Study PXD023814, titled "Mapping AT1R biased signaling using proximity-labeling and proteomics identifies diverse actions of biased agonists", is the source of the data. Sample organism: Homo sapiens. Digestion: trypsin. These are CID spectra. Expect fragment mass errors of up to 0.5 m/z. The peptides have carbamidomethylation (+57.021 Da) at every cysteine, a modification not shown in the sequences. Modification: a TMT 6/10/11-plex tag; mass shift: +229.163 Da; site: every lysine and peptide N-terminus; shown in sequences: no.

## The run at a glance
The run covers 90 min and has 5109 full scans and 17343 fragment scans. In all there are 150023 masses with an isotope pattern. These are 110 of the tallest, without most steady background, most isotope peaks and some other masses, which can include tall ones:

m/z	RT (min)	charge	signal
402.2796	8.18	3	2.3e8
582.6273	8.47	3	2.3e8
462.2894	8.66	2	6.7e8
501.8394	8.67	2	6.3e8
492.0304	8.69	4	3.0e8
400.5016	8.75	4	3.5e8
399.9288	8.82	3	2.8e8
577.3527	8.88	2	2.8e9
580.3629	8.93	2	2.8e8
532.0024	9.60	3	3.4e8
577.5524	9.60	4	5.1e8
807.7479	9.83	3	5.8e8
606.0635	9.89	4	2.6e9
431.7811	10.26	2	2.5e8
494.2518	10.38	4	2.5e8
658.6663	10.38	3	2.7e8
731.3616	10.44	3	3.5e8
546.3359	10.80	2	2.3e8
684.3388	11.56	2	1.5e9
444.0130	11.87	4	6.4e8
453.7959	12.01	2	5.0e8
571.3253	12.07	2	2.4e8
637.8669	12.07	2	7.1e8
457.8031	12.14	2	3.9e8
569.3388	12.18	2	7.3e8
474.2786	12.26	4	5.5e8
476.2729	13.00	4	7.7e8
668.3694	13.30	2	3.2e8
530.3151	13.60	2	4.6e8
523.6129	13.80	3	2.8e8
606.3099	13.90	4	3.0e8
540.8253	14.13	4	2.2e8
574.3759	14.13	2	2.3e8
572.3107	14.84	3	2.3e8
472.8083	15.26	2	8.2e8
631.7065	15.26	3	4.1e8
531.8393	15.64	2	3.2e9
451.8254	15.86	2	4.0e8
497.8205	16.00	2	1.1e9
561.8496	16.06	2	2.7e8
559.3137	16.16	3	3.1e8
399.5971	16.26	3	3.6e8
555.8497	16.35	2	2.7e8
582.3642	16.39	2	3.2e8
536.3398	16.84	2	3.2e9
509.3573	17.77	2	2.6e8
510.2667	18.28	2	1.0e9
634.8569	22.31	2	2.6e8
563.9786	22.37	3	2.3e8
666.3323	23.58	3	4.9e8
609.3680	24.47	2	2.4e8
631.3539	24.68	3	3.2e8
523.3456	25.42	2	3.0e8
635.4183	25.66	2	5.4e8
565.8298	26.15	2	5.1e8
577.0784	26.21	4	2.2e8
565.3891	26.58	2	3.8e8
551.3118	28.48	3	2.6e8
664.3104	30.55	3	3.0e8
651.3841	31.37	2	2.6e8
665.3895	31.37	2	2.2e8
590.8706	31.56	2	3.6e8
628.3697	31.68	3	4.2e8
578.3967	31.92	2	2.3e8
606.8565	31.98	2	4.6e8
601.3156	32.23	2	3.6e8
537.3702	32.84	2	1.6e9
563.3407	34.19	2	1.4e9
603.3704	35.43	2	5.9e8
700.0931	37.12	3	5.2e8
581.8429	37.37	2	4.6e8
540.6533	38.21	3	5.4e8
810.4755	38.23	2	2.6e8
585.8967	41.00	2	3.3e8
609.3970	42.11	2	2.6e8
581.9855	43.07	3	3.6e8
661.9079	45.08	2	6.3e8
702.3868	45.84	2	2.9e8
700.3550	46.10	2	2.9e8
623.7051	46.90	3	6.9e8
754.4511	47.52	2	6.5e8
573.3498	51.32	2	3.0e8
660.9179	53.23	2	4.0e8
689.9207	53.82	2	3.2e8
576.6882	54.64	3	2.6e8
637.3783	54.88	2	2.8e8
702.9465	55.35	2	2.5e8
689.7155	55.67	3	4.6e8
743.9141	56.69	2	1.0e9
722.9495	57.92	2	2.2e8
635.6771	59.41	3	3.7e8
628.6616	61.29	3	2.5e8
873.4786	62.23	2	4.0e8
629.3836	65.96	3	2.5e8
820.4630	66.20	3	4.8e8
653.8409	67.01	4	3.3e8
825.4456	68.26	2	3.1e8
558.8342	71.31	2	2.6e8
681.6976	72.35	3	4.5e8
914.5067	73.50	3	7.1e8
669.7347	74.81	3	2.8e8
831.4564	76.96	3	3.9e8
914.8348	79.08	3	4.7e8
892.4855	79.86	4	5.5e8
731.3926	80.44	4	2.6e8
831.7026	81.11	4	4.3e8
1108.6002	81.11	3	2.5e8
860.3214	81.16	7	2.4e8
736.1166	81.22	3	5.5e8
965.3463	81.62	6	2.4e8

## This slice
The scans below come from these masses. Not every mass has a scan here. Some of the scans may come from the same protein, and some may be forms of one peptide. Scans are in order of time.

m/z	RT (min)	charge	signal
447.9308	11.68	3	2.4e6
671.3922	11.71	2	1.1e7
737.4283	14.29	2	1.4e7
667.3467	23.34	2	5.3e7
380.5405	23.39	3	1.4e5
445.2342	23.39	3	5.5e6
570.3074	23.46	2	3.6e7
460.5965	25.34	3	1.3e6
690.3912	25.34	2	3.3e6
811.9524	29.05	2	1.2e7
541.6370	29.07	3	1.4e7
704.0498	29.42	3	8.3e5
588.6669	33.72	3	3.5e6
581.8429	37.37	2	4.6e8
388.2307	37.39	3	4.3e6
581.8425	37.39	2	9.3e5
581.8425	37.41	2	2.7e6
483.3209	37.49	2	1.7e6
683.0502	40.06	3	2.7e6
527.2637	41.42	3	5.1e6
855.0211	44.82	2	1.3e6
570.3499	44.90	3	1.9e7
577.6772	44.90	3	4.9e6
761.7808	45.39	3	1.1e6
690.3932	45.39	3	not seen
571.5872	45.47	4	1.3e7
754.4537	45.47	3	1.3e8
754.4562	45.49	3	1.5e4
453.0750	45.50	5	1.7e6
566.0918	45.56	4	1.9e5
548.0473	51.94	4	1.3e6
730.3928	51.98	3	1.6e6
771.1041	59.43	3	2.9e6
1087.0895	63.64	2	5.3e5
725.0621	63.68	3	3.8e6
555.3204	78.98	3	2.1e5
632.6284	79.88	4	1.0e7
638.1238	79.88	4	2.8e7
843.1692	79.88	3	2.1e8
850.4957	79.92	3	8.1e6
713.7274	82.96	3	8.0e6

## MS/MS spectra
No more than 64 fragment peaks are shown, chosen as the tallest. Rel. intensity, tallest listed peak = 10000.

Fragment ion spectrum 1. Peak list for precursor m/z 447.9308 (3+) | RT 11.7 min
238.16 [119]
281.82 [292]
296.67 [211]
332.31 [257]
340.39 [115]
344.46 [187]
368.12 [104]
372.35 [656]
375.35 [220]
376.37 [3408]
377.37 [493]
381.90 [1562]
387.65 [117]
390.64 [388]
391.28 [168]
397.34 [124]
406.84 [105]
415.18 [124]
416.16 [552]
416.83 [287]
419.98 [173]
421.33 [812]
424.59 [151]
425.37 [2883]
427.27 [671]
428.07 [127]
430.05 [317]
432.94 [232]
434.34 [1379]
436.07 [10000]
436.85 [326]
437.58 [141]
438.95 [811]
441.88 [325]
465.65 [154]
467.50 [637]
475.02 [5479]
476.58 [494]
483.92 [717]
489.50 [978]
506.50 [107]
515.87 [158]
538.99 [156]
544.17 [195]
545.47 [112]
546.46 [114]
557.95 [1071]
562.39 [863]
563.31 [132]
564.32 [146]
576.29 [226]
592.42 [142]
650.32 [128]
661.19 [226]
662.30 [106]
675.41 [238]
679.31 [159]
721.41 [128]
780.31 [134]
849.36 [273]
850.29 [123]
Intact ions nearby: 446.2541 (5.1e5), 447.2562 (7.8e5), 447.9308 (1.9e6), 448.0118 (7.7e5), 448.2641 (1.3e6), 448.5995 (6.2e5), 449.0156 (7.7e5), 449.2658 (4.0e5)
Assignments: y1 (376.37); y3 (562.39); y3(2+) (281.82); y4(2+) (332.31); b5(2+) (390.64); b6(2+) (434.34); b7(2+) (483.92); b5-18(2+) (381.90); b6-18(2+) (425.37); a2 (436.07); b7-18(2+) or y2 (475.02); y1 M+1 (377.37); y3 M+1 (563.31)
Peptide call: SFQSTSVK (firm)
From: LIM domain and actin-binding protein 1 (LIMA1, Q9UHB6)

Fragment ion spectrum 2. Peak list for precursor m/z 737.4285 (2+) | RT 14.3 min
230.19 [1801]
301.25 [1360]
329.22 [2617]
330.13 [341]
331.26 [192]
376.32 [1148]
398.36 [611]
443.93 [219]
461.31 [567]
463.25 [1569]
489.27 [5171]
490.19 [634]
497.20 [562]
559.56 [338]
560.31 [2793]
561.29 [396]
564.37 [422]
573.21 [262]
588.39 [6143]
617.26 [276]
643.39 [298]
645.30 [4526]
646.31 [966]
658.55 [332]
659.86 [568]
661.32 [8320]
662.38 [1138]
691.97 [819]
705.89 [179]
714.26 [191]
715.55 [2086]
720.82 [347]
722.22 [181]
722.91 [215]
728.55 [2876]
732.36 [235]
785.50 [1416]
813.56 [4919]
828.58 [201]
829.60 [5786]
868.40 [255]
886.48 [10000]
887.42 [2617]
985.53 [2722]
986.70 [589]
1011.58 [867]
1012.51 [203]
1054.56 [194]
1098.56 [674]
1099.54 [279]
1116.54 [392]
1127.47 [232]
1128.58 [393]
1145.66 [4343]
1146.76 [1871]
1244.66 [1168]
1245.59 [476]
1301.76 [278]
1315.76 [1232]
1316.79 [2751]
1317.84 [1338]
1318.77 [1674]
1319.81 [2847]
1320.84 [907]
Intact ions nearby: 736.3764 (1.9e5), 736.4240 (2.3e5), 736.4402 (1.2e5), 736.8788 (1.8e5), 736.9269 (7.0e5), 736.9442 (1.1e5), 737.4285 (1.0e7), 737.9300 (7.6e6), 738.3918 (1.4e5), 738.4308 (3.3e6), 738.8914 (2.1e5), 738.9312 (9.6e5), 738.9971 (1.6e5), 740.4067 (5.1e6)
Assignments: y1 (376.32); y2 (463.25); y3 (564.37); y4 (661.32); y5 (732.36); y6 (829.60); y7 (886.48); y7(2+) (443.93); y8 (985.53); y9 (1145.66); y9(2+) (573.21); b1 (329.22); b2 (489.27); b3 (588.39); b4 (645.30); b6 (813.56); b8 (1011.58); b9 (1098.56); y4-18 (643.39); y7-18 (868.40); y9-17 (1128.58); a1 (301.25); a2 (461.31); a3 (560.31); a4 (617.26); precursor-18(2+) (728.55); b2 M+1 (490.19); b4 M+1 (646.31); y4 M+1 (662.38); y7 M+1 (887.42); y8 M+1 (986.70); b8 M+1 (1012.51); b9 M+1 (1099.54); y9 M+1 (1146.76)
Peptide call: VCVGPAPTSK (firm)
From: Propionyl-CoA carboxylase alpha chain, mitochondrial (PCCA, P05165)

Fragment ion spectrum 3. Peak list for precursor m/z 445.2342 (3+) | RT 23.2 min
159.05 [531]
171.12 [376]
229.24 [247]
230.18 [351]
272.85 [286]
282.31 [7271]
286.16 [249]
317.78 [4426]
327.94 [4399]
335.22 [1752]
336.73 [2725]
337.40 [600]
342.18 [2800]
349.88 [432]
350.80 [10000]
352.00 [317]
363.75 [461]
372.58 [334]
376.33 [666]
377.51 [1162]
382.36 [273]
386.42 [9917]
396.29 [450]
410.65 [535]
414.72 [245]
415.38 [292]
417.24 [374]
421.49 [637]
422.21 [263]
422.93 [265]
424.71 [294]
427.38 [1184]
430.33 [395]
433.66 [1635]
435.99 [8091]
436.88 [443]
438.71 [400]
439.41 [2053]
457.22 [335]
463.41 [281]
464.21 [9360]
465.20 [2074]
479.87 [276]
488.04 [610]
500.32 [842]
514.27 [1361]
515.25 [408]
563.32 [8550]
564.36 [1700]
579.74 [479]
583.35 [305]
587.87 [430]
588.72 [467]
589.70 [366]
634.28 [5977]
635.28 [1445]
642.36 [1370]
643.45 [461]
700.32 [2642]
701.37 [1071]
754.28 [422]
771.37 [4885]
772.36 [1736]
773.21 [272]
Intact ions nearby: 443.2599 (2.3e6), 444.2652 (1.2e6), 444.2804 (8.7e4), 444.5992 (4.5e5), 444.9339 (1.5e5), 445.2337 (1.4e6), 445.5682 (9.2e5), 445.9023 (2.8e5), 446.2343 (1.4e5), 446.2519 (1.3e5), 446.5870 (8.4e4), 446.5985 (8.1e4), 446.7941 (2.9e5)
Assignments: y2 (335.22); y3 (464.21); y4 (563.32); y4(2+) (282.31); y5 (634.28); y5(2+) (317.78); y6(2+) (410.65); b2 (457.22); b3 (514.27); b4 (700.32); b4(2+) (350.80); b5 (771.37); b5(2+) (386.42); b6(2+) (435.99); b7(2+) (500.32); b4-18(2+) or b4-17(2+) (342.18); W immonium (159.05); y3 M+1 (465.20); b3 M+1 (515.25); y4 M+1 (564.36); y5 M+1 (635.28); b4 M+1 (701.37); b5 M+1 (772.36)
Peptide call: INGWAVECR (firm)
From: Propionyl-CoA carboxylase alpha chain, mitochondrial (PCCA, P05165)

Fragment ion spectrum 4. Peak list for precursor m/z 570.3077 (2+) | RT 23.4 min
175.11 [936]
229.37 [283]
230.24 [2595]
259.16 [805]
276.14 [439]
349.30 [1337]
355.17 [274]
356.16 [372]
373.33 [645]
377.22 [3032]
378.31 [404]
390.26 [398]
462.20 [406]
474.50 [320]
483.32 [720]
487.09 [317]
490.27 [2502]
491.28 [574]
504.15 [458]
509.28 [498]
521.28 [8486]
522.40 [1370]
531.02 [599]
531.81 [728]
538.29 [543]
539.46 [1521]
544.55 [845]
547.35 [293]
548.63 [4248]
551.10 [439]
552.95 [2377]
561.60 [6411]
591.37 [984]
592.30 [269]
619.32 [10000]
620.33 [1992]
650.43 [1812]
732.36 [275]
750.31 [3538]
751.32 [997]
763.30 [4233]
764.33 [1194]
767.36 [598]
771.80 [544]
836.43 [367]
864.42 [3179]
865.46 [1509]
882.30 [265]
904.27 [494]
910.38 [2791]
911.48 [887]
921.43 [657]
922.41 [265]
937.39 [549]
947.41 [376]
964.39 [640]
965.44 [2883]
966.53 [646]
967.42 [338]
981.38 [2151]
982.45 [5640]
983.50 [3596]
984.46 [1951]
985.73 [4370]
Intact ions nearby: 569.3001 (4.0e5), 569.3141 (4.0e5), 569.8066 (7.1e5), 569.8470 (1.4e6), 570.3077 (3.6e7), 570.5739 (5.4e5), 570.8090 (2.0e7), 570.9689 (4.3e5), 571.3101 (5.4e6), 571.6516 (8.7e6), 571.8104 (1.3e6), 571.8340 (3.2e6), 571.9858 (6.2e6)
Assignments: y1 (175.11); y2 (276.14); y3 (390.26); y4 (521.28); y5 (650.43); y6 (763.30); b1 (377.22); b2 (490.27); b3 (619.32); b4 (750.31); b5 (864.42); b6 (965.44); y2-17 (259.16); y4-17 (504.15); b4-18 (732.36); b6-18 (947.41); a1 (349.30); a2 (462.20); a3 (591.37); a5 (836.43); precursor-18(2+) (561.60); b1 M+1 (378.31); b2 M+1 (491.28); y4 M+1 (522.40); b3 M+1 (620.33); b4 M+1 (751.32); y6 M+1 (764.33); b5 M+1 (865.46); b6 M+1 (966.53)
Peptide call: FLEMNTR (firm)
From: Propionyl-CoA carboxylase alpha chain, mitochondrial (PCCA, P05165)

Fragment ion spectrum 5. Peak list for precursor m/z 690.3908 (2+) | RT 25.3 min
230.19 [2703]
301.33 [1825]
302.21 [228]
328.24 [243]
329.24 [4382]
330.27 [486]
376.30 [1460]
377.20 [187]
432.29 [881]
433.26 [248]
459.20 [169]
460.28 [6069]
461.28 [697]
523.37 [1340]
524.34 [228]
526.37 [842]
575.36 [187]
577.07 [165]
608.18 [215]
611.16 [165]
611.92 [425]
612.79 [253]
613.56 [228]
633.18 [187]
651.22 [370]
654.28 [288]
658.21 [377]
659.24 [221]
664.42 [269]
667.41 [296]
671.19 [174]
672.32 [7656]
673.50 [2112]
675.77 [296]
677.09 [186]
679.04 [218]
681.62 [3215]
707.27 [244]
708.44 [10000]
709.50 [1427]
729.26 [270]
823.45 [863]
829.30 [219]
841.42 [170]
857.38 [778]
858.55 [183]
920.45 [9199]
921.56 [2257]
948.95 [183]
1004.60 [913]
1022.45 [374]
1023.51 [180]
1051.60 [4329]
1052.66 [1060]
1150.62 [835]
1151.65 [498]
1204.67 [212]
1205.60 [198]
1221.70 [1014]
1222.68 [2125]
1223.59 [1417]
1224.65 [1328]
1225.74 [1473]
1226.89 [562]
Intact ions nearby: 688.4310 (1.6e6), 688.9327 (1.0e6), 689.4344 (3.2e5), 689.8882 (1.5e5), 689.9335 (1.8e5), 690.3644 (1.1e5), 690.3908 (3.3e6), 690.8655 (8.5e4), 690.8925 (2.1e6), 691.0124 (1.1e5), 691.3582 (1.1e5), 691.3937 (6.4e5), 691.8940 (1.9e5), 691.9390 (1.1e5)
Assignments: y1 (376.30); y2 (523.37); y4 (708.44); y5 (823.45); y6 (920.45); y7 (1051.60); y7(2+) (526.37); b1 (329.24); b2 (460.28); b4 (672.32); b5 (729.26); b6 (857.38); b7 (1004.60); b4-18 (654.28); a1 (301.33); a2 (432.29); precursor-18(2+) (681.62); y1 M+1 (377.20); b2 M+1 (461.28); y2 M+1 (524.34); b4 M+1 (673.50); y4 M+1 (709.50); b6 M+1 (858.55); y6 M+1 (921.56); y7 M+1 (1052.66)
Peptide call: VMPDGQFK (firm)
From: Peroxiredoxin-1 (PRDX1, Q06830)

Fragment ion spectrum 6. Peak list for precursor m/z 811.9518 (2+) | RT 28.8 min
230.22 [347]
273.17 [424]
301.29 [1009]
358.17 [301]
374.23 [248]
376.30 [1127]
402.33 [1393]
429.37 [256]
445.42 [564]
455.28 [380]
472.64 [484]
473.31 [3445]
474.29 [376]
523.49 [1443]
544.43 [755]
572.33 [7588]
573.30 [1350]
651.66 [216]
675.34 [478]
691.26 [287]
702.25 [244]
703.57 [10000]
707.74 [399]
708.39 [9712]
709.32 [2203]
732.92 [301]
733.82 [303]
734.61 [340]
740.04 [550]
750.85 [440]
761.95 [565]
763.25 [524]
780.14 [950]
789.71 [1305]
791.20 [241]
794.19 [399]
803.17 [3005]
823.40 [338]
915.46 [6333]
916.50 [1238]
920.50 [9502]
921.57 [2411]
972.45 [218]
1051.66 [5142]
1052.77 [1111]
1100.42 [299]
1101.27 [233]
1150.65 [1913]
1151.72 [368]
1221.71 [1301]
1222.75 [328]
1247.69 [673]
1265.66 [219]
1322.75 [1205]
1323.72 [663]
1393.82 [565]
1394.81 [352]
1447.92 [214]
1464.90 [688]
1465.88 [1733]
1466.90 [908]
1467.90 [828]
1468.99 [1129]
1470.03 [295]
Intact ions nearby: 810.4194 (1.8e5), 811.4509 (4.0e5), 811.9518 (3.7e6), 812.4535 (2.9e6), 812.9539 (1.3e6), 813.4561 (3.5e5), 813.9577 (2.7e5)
Compared with scan 5, the neutral mass is about 243.12 Da heavier. The peaks in common include scan 5's y1, y2, y4, y5, y6 and y7. Shifted by that mass: that scan's b1 to 572.33 (b4 here), b2 to 703.57 (b5 here), b4 to 915.46 (b7 here), b5 to 972.45 (b8 here), b7 to 1247.69 (b10 here).
Assignments: y1 (376.30); y2 (523.49); y4 (708.39); y5 (823.40); y6 (920.50); y7 (1051.66); y8 (1150.65); y9 (1221.71); y10 (1322.75); b1 (301.29); b2 (402.33); b3 (473.31); b4 (572.33); b5 (703.57); b7 (915.46); b8 (972.45); b10 (1247.69); b3-18 (455.28); a1 (273.17); a2 (374.23); a3 (445.42); a4 (544.43); precursor-18(2+) (803.17); b3 M+1 (474.29); b4 M+1 (573.30); y4 M+1 (709.32); b7 M+1 (916.50); y6 M+1 (921.57); y7 M+1 (1052.77); y8 M+1 (1151.72); y9 M+1 (1222.75); y10 M+1 (1323.72)
Peptide call: ATAVMPDGQFK (firm)
From: Peroxiredoxin-1 (PRDX1, Q06830)

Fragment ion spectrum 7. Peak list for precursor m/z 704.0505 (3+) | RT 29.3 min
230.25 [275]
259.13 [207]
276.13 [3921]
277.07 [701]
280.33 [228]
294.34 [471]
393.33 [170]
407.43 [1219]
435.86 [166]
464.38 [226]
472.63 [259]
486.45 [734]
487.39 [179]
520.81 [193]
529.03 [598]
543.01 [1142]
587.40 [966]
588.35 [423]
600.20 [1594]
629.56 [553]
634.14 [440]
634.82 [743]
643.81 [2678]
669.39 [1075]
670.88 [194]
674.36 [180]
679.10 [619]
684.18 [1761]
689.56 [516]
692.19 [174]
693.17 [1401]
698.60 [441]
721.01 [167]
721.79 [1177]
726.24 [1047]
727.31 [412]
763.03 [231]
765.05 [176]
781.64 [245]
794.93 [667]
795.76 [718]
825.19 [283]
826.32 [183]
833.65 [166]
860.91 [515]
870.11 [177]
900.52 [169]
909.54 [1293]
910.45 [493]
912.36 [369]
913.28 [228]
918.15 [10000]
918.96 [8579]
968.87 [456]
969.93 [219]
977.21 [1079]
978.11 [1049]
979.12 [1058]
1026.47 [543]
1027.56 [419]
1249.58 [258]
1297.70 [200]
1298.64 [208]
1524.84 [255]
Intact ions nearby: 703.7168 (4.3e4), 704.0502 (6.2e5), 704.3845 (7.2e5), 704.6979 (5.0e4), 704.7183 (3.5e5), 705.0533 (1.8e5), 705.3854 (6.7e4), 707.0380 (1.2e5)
Assignments: y2 (276.13); y5 (669.39); y6 (726.24); y8 (912.36); y9 (1026.47); y12 (1297.70); b1 (587.40); b1(2+) (294.34); b3(2+) (407.43); b5(2+) (486.45); b6(2+) (543.01); b7(2+) (600.20); b8(2+) (643.81); b9(2+) (693.17); b10(2+) (721.79); b11(2+) (794.93); b12(2+) (860.91); b13(2+) (918.15); y2-17 (259.13); b9-18(2+) or b9-17(2+) (684.18); b1 M+1 (588.35); y6 M+1 (727.31); y8 M+1 (913.28); y9 M+1 (1027.56)
Peptide call: KPEGTINSVGFMDTR (firm)
From: Signal-induced proliferation-associated 1-like protein 1 (SIPA1L1, O43166)

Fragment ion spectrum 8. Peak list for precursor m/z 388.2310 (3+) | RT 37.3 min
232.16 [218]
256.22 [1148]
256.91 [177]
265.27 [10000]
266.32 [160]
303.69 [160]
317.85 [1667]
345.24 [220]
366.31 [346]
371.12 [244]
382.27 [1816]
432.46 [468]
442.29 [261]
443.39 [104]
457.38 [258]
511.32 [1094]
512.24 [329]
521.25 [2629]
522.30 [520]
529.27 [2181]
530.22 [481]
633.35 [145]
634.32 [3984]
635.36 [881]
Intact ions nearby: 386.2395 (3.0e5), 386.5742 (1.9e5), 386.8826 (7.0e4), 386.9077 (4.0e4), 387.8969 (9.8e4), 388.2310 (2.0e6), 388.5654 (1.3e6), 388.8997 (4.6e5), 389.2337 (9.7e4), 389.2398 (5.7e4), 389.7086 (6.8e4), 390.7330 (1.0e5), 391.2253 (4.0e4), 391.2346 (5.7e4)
Assignments: y2 (232.16); y3 (345.24); y5 (529.27); y5(2+) (265.27); b3 (521.25); b4 (634.32); b4(2+) (317.85); b5(2+) (366.31); y5-18 (511.32); y5-18(2+) (256.22); b7-18(2+) (457.38); precursor-18(3+) (382.27); b3 M+1 (522.30); y5 M+1 (530.22); b4 M+1 (635.36)
Peptide call: SFGLPSIGR (firm)
From: Propionyl-CoA carboxylase alpha chain, mitochondrial (PCCA, P05165)

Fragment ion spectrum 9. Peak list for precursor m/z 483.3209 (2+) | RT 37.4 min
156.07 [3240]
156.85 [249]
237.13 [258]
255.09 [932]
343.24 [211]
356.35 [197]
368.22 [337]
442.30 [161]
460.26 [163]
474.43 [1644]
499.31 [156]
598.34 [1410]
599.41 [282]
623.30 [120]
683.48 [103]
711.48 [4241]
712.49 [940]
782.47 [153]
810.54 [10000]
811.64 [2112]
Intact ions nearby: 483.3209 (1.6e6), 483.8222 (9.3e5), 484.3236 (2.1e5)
Assignments: y1 (156.07); y2 (255.09); y3 (368.22); b1 (343.24); b2 (442.30); b3 (499.31); b4 (598.34); b5 (711.48); b6 (810.54); y2-18 (237.13); precursor-18(2+) (474.43); b4 M+1 (599.41); b5 M+1 (712.49); b6 M+1 (811.64)
Peptide call: LVGVLVH (good); or LVGVIVH (speculative)
Mass alone cannot separate the I and L versions.
From: Ubiquitin carboxyl-terminal hydrolase 9X (USP9X, Q93008) (or a close relative)

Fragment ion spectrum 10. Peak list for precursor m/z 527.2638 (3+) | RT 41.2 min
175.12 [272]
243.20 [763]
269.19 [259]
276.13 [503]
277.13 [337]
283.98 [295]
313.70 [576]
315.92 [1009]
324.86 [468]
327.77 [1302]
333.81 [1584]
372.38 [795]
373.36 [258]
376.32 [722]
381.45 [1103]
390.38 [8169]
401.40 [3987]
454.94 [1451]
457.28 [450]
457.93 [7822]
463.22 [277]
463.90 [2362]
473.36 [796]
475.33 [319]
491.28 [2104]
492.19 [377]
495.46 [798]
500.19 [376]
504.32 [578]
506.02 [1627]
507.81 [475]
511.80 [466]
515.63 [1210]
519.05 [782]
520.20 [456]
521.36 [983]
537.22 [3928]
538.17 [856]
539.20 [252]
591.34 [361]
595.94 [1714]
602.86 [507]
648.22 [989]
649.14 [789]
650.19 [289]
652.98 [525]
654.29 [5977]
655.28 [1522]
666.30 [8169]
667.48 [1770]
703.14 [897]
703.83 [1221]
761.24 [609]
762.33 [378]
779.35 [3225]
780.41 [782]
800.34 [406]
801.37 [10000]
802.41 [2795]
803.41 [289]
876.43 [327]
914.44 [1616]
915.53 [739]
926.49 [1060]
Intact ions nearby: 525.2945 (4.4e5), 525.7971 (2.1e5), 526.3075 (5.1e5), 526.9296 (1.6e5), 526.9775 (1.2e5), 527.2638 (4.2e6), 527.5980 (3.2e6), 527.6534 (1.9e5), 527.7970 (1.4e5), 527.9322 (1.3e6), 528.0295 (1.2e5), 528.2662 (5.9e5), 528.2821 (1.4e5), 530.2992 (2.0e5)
Assignments: y1 (175.12); y2 (276.13); y4 (537.22); y4(2+) (269.19); y5 (666.30); y5(2+) (333.81); y6 (779.35); y6(2+) (390.38); y7 (926.49); y7(2+) (463.90); b2 (491.28); b3 (654.29); b3(2+) (327.77); b4 (801.37); b4(2+) (401.40); b5 (914.44); b5(2+) (457.93); b7(2+) (595.94); b8(2+) (652.98); b9(2+) (703.83); y5-18 (648.22); y7-18(2+) (454.94); a2 (463.22); precursor-18(3+) (521.36); b2 M+1 (492.19); y4 M+1 (538.17); b3 M+1 (655.28); y5 M+1 (667.48); y6 M+1 (780.41); b4 M+1 (802.41); b5 M+1 (915.53)
Peptide call: NFYFLEM(ox)NTR (firm)
From: Propionyl-CoA carboxylase alpha chain, mitochondrial (PCCA, P05165)

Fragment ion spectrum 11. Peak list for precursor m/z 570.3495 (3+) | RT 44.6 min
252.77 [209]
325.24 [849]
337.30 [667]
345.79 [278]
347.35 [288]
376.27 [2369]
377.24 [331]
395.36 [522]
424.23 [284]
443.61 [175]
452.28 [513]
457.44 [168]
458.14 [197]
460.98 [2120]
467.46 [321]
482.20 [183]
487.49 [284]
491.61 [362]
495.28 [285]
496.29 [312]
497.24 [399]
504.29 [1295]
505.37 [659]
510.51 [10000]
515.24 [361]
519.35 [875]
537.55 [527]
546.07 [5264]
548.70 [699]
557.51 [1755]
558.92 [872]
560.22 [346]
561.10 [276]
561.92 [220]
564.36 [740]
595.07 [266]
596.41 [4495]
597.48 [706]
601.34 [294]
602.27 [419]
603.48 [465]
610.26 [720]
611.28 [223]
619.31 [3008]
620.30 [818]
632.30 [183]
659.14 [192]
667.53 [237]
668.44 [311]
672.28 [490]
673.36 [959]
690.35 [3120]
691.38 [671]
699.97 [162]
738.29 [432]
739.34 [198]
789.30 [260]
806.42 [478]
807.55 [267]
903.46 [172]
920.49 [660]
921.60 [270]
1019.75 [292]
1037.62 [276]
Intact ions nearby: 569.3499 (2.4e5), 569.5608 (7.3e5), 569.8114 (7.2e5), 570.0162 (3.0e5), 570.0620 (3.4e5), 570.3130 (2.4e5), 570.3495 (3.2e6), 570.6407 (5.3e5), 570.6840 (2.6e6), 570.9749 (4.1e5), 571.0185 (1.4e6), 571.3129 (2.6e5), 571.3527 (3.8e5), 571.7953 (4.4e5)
Assignments: y1 (376.27); y2 (504.29); y3 (619.31); y4 (690.35); y6 (903.46); y8(2+) (557.51); b3 (497.24); b4 (596.41); b6 (806.42); b7 (920.49); b7(2+) (460.98); b8 (1019.75); b8(2+) (510.51); b9(2+) (546.07); y3-18 (601.34); y3-17 (602.27); y4-17 (673.36); y1 M+1 (377.24); b4 M+1 (597.48); y3 M+1 (620.30); y4 M+1 (691.38); b6 M+1 (807.55); b7 M+1 (921.60)
Peptide call: GPIVPLNVADQK (firm)
From: Solute carrier family 12 member 2 (SLC12A2, P55011)

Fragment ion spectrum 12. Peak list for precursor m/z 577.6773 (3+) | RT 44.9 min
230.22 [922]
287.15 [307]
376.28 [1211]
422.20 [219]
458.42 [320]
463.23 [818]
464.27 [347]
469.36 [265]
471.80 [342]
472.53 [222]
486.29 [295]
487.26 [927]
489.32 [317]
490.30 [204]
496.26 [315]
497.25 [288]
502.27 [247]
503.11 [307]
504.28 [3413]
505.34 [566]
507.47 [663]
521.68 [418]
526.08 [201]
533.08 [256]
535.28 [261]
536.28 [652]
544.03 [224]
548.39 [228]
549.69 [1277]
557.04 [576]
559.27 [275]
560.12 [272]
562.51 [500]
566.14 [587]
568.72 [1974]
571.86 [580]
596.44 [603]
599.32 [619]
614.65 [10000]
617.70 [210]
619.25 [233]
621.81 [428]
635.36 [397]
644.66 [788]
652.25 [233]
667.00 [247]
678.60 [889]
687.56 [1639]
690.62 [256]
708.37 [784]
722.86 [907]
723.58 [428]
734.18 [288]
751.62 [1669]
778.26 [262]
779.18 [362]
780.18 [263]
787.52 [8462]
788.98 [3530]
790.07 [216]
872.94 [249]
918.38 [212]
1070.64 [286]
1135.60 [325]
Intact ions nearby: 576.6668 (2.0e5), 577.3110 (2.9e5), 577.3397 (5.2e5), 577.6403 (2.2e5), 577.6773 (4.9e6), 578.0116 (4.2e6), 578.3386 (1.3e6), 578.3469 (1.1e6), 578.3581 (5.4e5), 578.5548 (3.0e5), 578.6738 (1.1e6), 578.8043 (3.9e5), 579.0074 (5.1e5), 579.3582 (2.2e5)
Assignments: none made
Peptide call: unassigned

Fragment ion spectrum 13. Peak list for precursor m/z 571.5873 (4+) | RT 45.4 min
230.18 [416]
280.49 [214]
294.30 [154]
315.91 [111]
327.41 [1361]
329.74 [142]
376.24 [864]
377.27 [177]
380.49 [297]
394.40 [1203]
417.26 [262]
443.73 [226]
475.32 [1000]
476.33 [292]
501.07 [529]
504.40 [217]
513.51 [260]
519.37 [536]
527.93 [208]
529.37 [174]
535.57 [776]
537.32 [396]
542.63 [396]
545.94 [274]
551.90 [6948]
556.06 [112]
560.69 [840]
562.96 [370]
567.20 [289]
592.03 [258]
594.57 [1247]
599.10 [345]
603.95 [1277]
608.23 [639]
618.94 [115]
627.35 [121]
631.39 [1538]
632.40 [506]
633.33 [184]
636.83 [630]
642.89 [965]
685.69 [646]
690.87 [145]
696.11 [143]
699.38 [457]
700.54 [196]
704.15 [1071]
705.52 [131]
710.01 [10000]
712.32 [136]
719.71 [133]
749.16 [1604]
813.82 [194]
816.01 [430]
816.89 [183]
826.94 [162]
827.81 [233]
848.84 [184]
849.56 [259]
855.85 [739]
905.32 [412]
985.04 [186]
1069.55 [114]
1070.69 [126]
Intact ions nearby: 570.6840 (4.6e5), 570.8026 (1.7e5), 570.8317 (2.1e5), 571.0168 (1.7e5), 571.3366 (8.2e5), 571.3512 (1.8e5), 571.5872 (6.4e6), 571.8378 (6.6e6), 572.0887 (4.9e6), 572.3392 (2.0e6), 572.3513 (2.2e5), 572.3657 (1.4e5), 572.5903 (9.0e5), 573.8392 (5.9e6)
Assignments: y1 (376.24); y2 (475.32); y4 (631.39); y8(2+) (535.57); y9(2+) (592.03); y11(2+) (699.38); y12(2+) (749.16); b3(2+) (394.40); b4(2+) (443.73); precursor-18(4+) (567.20); y1 M+1 (377.27); y2 M+1 (476.33); y4 M+1 (632.40)
Peptide call: KAEVNTIPGFDGVVK, carrying a sodium ion in place of a proton (+21.982 Da) at an undetermined site (good)
From: Propionyl-CoA carboxylase alpha chain, mitochondrial (PCCA, P05165)

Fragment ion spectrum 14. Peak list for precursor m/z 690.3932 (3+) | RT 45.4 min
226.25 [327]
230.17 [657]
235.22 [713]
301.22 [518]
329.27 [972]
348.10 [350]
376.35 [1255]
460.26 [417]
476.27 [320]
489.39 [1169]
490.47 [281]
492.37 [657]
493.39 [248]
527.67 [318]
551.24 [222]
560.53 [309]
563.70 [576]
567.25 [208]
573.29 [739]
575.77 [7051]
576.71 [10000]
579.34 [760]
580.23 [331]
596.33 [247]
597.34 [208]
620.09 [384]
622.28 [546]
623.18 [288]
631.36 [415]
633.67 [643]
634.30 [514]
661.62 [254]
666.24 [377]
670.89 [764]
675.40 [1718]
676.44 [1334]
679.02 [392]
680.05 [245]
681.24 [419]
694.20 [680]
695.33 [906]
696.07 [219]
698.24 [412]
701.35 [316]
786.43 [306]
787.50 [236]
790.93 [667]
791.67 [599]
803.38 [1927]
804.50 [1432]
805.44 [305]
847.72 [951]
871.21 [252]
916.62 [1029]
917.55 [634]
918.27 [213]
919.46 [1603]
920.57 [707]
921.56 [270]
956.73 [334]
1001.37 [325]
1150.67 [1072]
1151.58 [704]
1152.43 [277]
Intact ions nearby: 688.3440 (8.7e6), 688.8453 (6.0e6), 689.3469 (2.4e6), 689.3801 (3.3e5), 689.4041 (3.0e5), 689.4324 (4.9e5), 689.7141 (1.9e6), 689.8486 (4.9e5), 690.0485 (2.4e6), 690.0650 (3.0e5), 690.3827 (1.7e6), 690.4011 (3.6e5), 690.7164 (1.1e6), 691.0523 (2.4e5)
Assignments: y1 (376.35); y2 (489.39); y3 (675.40); y4 (803.38); y5 (916.62); y7 (1150.67); y7(2+) (575.77); b1 (329.27); b2 (492.37); b3 (579.34); b6 (919.46); b6(2+) (460.26); b11(2+) (790.93); b12(2+) (847.72); y4-17 (786.43); a1 (301.22); a3 (551.24); y2 M+1 (490.47); b2 M+1 (493.39); b3 M+1 (580.23); y5 M+1 (917.55); b6 M+1 (920.57); y7 M+1 (1151.58)
Peptide call: VYSDPQPHIQWLK (firm)
From: Fibroblast growth factor receptor 1 (FGFR1, P11362)

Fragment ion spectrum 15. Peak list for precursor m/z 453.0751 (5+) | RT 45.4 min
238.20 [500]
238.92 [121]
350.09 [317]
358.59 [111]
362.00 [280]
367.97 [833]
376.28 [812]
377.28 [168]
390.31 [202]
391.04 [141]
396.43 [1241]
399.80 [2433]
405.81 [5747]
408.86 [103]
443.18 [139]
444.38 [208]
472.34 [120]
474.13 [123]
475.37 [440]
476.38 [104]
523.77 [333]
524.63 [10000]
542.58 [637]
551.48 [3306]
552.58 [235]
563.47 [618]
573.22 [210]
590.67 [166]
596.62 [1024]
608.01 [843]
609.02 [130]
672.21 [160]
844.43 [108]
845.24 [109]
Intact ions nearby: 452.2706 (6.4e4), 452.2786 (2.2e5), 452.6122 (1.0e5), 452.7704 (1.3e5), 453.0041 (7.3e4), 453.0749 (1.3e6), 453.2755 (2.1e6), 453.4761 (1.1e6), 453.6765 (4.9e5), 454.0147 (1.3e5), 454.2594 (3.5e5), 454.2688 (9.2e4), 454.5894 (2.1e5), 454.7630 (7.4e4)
Compared with scan 13, this peptide measures about 21.98 Da lighter. Recurring here: scan 13's y1 and y2. Moved by the same mass, divided by the ion's charge: that scan's y8(2+) to 524.63.
Assignments: y1 (376.28); y2 (475.37); y2(2+) (238.20); y8(2+) (524.63); b6(2+) (551.48); b7(2+) (608.01); y1 M+1 (377.28); y2 M+1 (476.38)
Peptide call: KAEVNTIPGFDGVVK (good)
From: Propionyl-CoA carboxylase alpha chain, mitochondrial (PCCA, P05165)

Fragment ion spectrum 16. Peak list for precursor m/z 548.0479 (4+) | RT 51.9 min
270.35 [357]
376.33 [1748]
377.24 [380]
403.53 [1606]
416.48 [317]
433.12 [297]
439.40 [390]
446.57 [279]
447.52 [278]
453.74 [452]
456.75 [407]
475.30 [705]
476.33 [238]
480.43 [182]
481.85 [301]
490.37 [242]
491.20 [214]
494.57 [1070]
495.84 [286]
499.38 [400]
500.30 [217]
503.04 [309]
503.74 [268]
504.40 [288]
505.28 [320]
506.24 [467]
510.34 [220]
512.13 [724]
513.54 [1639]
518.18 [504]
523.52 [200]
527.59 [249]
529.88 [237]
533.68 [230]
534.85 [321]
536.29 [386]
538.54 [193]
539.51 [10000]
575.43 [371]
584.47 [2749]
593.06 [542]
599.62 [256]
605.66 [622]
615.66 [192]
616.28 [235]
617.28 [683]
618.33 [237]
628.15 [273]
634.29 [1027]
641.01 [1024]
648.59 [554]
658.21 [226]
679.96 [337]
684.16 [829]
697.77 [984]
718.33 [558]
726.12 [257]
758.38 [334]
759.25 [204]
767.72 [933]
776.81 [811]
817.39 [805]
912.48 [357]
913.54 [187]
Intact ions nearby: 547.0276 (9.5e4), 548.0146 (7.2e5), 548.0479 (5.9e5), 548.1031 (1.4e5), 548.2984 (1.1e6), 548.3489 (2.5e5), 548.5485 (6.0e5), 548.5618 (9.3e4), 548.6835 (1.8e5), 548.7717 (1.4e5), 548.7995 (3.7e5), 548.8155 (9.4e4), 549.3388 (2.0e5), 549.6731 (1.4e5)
Assignments: y1 (376.33); y2 (539.51); b5 (658.21); b6(2+) (403.53); b11(2+) (697.77); b13(2+) (776.81); y10-18(2+) (684.16); b8-18(2+) (494.57); b13-18(2+) (767.72); b14-18(2+) or b14-17(2+) (817.39); y1 M+1 (377.24)
Peptide call: EAGGNM(ox)SIQFLGTVYK (good)
From: Propionyl-CoA carboxylase alpha chain, mitochondrial (PCCA, P05165)

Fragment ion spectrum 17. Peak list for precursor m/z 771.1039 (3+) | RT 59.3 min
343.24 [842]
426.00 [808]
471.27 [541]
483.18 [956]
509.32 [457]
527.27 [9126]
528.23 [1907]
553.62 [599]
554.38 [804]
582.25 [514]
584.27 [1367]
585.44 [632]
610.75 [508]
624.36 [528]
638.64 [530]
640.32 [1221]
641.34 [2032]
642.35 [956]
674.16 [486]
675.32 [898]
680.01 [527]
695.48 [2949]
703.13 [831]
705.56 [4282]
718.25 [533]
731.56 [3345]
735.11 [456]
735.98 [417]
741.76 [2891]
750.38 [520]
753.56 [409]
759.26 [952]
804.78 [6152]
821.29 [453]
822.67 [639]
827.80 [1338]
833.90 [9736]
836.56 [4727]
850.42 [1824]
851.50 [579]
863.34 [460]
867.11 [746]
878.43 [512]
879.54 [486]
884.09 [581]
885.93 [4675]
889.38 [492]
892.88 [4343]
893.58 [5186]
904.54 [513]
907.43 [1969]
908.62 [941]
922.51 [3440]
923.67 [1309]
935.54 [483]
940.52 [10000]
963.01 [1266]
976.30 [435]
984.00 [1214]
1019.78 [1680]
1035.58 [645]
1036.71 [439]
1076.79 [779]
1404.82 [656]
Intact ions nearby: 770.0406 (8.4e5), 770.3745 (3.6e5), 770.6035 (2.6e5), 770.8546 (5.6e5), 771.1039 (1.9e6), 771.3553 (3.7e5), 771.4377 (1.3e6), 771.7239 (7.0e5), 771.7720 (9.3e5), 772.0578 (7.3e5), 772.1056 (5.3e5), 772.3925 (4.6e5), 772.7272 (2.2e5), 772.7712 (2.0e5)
Assignments: y5 (527.27); y6 (640.32); y8 (850.42); y8(2+) (426.00); y9 (907.43); y10 (1035.58); y14(2+) (695.48); b2 (471.27); b3 (584.27); b4 (641.34); b7 (922.51); b12 (1404.82); b12(2+) (703.13); b13(2+) (731.56); b15(2+) (836.56); b16(2+) (892.88); y9-18 (889.38); b4-17 (624.36); b7-18 (904.54); b16-18(2+) (884.09); y3 or b1 (343.24); y5 M+1 (528.23); b3 M+1 (585.44); b4 M+1 (642.35); y8 M+1 (851.50); y9 M+1 (908.62); b7 M+1 (923.67); y10 M+1 (1036.71)
Peptide call: LQIGPPSPGEAQGPLLPSPAR (firm)
From: Nck-associated protein 5-like (NCKAP5L, Q9HCH0)

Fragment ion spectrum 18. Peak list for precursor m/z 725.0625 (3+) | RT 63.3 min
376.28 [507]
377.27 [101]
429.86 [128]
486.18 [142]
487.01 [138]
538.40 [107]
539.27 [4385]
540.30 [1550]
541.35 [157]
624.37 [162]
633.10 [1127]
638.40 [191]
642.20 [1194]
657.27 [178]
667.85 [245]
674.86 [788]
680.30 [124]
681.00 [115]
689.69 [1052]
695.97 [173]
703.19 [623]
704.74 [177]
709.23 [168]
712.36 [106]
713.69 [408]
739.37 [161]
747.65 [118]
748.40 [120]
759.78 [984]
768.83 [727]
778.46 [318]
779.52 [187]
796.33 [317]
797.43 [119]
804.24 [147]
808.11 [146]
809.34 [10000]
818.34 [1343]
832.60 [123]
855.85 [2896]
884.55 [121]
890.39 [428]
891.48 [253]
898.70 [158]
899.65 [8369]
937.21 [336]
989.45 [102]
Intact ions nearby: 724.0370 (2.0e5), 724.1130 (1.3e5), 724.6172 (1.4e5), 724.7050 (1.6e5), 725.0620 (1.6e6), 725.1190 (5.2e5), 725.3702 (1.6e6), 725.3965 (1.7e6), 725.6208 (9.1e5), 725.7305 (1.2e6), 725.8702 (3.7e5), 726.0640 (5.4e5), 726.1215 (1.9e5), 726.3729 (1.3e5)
Compared with scan 16, this peptide measures about 16.00 Da lighter. Shared peaks include scan 16's y1 and y2. Moved by the same mass, divided by the ion's charge: scan 16's b11(2+) to 689.69.
Assignments: y1 (376.28); y2 (539.27); y5 (796.33); b10(2+) (633.10); b11(2+) (689.69); b14(2+) (818.34); b15(2+) (899.65); y5-18 (778.46); b14-18(2+) (809.34); b15-18(2+) (890.39); b13-18(2+) or b13-17(2+) (759.78); y1 M+1 (377.27); y2 M+1 (540.30); y5-18 M+1 (779.52); y5 M+1 (797.43)
Peptide call: EAGGNMSIQFLGTVYK (firm)
From: Propionyl-CoA carboxylase alpha chain, mitochondrial (PCCA, P05165)

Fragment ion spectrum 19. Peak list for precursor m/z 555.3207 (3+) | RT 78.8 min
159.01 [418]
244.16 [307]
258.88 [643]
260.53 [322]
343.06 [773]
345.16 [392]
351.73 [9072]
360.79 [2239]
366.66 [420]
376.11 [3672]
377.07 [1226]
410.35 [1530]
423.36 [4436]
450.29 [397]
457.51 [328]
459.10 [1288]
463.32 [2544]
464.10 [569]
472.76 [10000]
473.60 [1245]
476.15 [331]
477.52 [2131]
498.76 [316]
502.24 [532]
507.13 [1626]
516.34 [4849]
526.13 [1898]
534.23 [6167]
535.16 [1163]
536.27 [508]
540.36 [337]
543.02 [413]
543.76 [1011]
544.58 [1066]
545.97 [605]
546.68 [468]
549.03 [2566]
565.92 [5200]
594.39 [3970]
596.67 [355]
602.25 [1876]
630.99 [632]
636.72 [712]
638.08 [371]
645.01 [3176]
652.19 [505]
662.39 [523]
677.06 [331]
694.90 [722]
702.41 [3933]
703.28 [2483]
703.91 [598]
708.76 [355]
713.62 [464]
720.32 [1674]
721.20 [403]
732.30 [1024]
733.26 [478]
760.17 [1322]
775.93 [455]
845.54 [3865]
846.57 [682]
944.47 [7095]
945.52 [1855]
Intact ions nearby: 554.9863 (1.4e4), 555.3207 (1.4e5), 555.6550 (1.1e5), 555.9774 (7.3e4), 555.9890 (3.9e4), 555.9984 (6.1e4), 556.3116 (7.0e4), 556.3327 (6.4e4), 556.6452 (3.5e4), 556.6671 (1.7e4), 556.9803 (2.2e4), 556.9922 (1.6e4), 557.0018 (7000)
Assignments: y1 (376.11); y3 (534.23); y4 (720.32); y4(2+) (360.79); y5(2+) (410.35); b4 (732.30); b5 (845.54); b5(2+) (423.36); b6 (944.47); b6(2+) (472.76); b7(2+) (565.92); b8(2+) (594.39); b9(2+) (645.01); W immonium (159.01); y1 M+1 (377.07); y3 M+1 (535.16); y4 M+1 (721.20); b4 M+1 (733.26); b5 M+1 (846.57); b6 M+1 (945.52)
Peptide call: ELMELVWGTK (firm)
From: Ubiquitin carboxyl-terminal hydrolase MINDY-3 (MINDY3, Q9H8M7)

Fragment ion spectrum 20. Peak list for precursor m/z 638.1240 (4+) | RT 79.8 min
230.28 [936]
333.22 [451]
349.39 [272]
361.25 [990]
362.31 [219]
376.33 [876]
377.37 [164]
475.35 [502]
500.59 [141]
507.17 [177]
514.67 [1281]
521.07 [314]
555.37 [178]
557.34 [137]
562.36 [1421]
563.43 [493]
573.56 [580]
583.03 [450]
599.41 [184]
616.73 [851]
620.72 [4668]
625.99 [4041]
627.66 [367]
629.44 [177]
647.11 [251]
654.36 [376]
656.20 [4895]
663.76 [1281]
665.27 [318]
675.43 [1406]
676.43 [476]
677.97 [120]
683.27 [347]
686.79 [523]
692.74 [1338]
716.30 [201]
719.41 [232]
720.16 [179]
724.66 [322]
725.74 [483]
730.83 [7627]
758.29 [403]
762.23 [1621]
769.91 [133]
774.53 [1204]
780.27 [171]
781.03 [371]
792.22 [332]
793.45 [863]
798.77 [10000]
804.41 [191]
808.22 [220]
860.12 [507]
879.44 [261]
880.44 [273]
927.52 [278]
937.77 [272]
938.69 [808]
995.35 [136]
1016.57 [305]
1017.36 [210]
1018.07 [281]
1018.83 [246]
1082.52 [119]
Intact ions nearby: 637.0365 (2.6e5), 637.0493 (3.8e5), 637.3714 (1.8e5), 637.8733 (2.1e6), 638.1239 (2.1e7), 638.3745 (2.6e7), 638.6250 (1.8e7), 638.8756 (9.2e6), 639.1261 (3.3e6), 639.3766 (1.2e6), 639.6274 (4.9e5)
Assignments: y1 (376.33); y2 (475.35); y3 (562.36); y4 (675.43); y9(2+) (656.20); y11(2+) (762.23); y15(3+) (730.83); b1 (361.25); b3 (557.34); b5(2+) (514.67); b7(2+) (620.72); a1 (333.22); b1 M+1 (362.31); y1 M+1 (377.37); y3 M+1 (563.43); y4 M+1 (676.43)
Peptide call: MPVIKPDIANWELSVK plus a sodium ion in place of a proton (+21.982 Da), site not determined (good)
From: Propionyl-CoA carboxylase alpha chain, mitochondrial (PCCA, P05165)

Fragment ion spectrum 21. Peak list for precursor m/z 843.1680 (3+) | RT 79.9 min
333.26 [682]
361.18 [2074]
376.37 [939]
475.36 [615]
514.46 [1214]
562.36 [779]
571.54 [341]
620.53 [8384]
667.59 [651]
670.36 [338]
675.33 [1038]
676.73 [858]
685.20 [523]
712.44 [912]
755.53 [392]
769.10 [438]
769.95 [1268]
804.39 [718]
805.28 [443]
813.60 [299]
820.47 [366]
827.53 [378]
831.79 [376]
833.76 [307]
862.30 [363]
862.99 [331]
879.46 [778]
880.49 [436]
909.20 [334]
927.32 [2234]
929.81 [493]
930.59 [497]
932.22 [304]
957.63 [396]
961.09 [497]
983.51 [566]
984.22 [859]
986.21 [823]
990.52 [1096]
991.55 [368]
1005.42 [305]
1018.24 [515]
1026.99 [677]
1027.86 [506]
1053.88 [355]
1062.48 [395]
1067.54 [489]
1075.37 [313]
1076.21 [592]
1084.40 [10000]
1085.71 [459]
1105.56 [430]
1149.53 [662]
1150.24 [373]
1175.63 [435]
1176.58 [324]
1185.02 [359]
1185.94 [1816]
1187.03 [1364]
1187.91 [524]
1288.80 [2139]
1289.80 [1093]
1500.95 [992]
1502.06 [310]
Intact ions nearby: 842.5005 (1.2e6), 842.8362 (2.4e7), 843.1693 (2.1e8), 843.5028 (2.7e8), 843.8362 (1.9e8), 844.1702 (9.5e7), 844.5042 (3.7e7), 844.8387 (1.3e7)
Relative to scan 20, this peptide measures about 21.98 Da lighter. Shared peaks include that scan's b1, b5(2+), b7(2+), y1, y2, y3 and y4.
Assignments: y1 (376.37); y2 (475.36); y3 (562.36); y4 (675.33); y5 (804.39); y6 (990.52); y8 (1175.63); y9 (1288.80); y11 (1500.95); y12(2+) (929.81); y13(2+) (986.21); y15(2+) (1084.40); b1 (361.18); b4 (670.36); b5(2+) (514.46); b7(2+) (620.53); b8(2+) (676.73); b9(2+) (712.44); b10(2+) (769.95); b12(2+) (927.32); b13(2+) (983.51); a1 (333.26); y5 M+1 (805.28); y6 M+1 (991.55); y8 M+1 (1176.58); y9 M+1 (1289.80); y11 M+1 (1502.06)
Peptide call: MPVIKPDIANWELSVK (firm)
From: Propionyl-CoA carboxylase alpha chain, mitochondrial (PCCA, P05165)

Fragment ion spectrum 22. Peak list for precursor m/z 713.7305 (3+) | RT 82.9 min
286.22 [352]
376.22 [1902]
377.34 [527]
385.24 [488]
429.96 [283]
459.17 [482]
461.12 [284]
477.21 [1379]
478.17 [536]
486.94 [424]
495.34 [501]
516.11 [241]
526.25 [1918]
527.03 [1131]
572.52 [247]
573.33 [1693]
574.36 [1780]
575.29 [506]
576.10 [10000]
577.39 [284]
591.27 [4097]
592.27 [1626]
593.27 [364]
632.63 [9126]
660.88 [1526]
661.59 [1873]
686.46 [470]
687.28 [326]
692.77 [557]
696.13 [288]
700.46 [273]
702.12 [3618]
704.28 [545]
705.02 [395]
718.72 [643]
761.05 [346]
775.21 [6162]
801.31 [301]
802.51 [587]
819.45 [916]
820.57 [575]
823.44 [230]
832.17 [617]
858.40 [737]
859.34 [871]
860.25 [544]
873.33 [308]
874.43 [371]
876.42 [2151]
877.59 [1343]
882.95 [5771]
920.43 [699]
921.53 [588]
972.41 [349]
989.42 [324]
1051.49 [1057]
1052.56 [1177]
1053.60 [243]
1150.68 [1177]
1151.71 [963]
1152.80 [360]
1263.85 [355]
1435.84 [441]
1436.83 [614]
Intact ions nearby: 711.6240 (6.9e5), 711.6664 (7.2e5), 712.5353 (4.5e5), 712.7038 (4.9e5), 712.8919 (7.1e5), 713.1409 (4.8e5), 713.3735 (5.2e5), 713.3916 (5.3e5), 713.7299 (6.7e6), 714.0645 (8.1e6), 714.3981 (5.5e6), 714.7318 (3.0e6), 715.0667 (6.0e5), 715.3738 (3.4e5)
Assignments: y1 (376.22); y2 (477.21); y3 (591.27); y4 (704.28); y5 (819.45); y6 (876.42); y7 (989.42); y7(2+) (495.34); b6 (920.43); b7 (1051.49); b7(2+) (526.25); b8 (1150.68); b8(2+) (576.10); b9(2+) (632.63); b10(2+) (660.88); b12(2+) (775.21); b14(2+) (882.95); y2-18 (459.17); y3-18 (573.33); y3-17 (574.36); y4-18 (686.46); y6-18 (858.40); y6-17 (859.34); a3 (577.39); y1 M+1 (377.34); y2 M+1 (478.17); y3-17 M+1 (575.29); y3 M+1 (592.27); y5 M+1 (820.57); y6-17 M+1 (860.25); y6 M+1 (877.59); b8 M+1 (1151.71)
Peptide call: IDFSDIMVLGDINTK (firm)
From: Solute carrier family 12 member 2 (SLC12A2, P55011)

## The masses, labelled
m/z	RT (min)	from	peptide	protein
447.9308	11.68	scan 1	SFQSTSVK	LIMA1
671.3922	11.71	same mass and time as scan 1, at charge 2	SFQSTSVK	LIMA1
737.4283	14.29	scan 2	VCVGPAPTSK	PCCA
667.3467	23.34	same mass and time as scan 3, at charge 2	INGWAVECR	PCCA
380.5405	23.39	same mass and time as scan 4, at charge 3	FLEMNTR	PCCA
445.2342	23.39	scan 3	INGWAVECR	PCCA
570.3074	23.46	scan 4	FLEMNTR	PCCA
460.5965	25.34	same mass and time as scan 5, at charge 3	VMPDGQFK	PRDX1
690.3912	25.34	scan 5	VMPDGQFK	PRDX1
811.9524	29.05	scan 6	ATAVMPDGQFK	PRDX1
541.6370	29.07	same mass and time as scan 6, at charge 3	ATAVMPDGQFK	PRDX1
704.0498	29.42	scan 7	KPEGTINSVGFMDTR	SIPA1L1
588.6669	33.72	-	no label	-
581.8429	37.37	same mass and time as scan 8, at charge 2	SFGLPSIGR	PCCA
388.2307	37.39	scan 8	SFGLPSIGR	PCCA
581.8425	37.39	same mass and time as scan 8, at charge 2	SFGLPSIGR	PCCA
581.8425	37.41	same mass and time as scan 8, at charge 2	SFGLPSIGR	PCCA
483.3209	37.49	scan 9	LVGVLVH	USP9X (or a close relative)
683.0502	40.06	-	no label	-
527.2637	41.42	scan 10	NFYFLEM(ox)NTR	PCCA
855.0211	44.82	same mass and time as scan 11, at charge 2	GPIVPLNVADQK	SLC12A2
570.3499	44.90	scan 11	GPIVPLNVADQK	SLC12A2
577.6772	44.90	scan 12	no label	-
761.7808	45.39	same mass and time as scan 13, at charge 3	KAEVNTIPGFDGVVK and a sodium ion in place of a proton (+21.982 Da), position not fixed by the fragments	PCCA
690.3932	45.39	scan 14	VYSDPQPHIQWLK	FGFR1
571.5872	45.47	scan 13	KAEVNTIPGFDGVVK and a sodium ion in place of a proton (+21.982 Da), position not fixed by the fragments	PCCA
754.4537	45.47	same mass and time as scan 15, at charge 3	KAEVNTIPGFDGVVK	PCCA
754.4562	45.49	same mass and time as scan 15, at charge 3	KAEVNTIPGFDGVVK	PCCA
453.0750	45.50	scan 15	KAEVNTIPGFDGVVK	PCCA
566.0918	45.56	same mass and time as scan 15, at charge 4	KAEVNTIPGFDGVVK	PCCA
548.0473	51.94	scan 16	EAGGNM(ox)SIQFLGTVYK	PCCA
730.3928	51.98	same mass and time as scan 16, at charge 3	EAGGNM(ox)SIQFLGTVYK	PCCA
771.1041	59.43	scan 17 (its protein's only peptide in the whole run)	LQIGPPSPGEAQGPLLPSPAR	NCKAP5L (rests on one peptide)
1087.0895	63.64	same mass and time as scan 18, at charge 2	EAGGNMSIQFLGTVYK	PCCA
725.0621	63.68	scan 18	EAGGNMSIQFLGTVYK	PCCA
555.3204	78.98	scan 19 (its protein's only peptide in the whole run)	ELMELVWGTK	MINDY3 (rests on one peptide)
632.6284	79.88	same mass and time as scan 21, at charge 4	MPVIKPDIANWELSVK	PCCA
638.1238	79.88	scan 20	MPVIKPDIANWELSVK, carrying a sodium ion in place of a proton (+21.982 Da) at an undetermined site	PCCA
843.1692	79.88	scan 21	MPVIKPDIANWELSVK	PCCA
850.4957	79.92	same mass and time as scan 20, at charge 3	MPVIKPDIANWELSVK plus a sodium ion in place of a proton (+21.982 Da), site not determined	PCCA
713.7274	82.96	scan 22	IDFSDIMVLGDINTK	SLC12A2

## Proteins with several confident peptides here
- Scans 2, 3, 4, 8, 10, 13, 15, 16, 18, 20 and 21: 8 peptides of Propionyl-CoA carboxylase alpha chain, mitochondrial (PCCA, P05165). These scans cover residues 110-119, 186-200, 344-353, 391-399, 408-416, 549-564 and 620-635 of its 728 residues.
- Scans 5 and 6: 2 peptides of Peroxiredoxin-1 (PRDX1, Q06830). These scans cover residues 17-27 of its 199 residues.
- Scans 11 and 22: 2 peptides of Solute carrier family 12 member 2 (SLC12A2, P55011). These scans cover residues 996-1007 and 1081-1095 of its 1212 residues.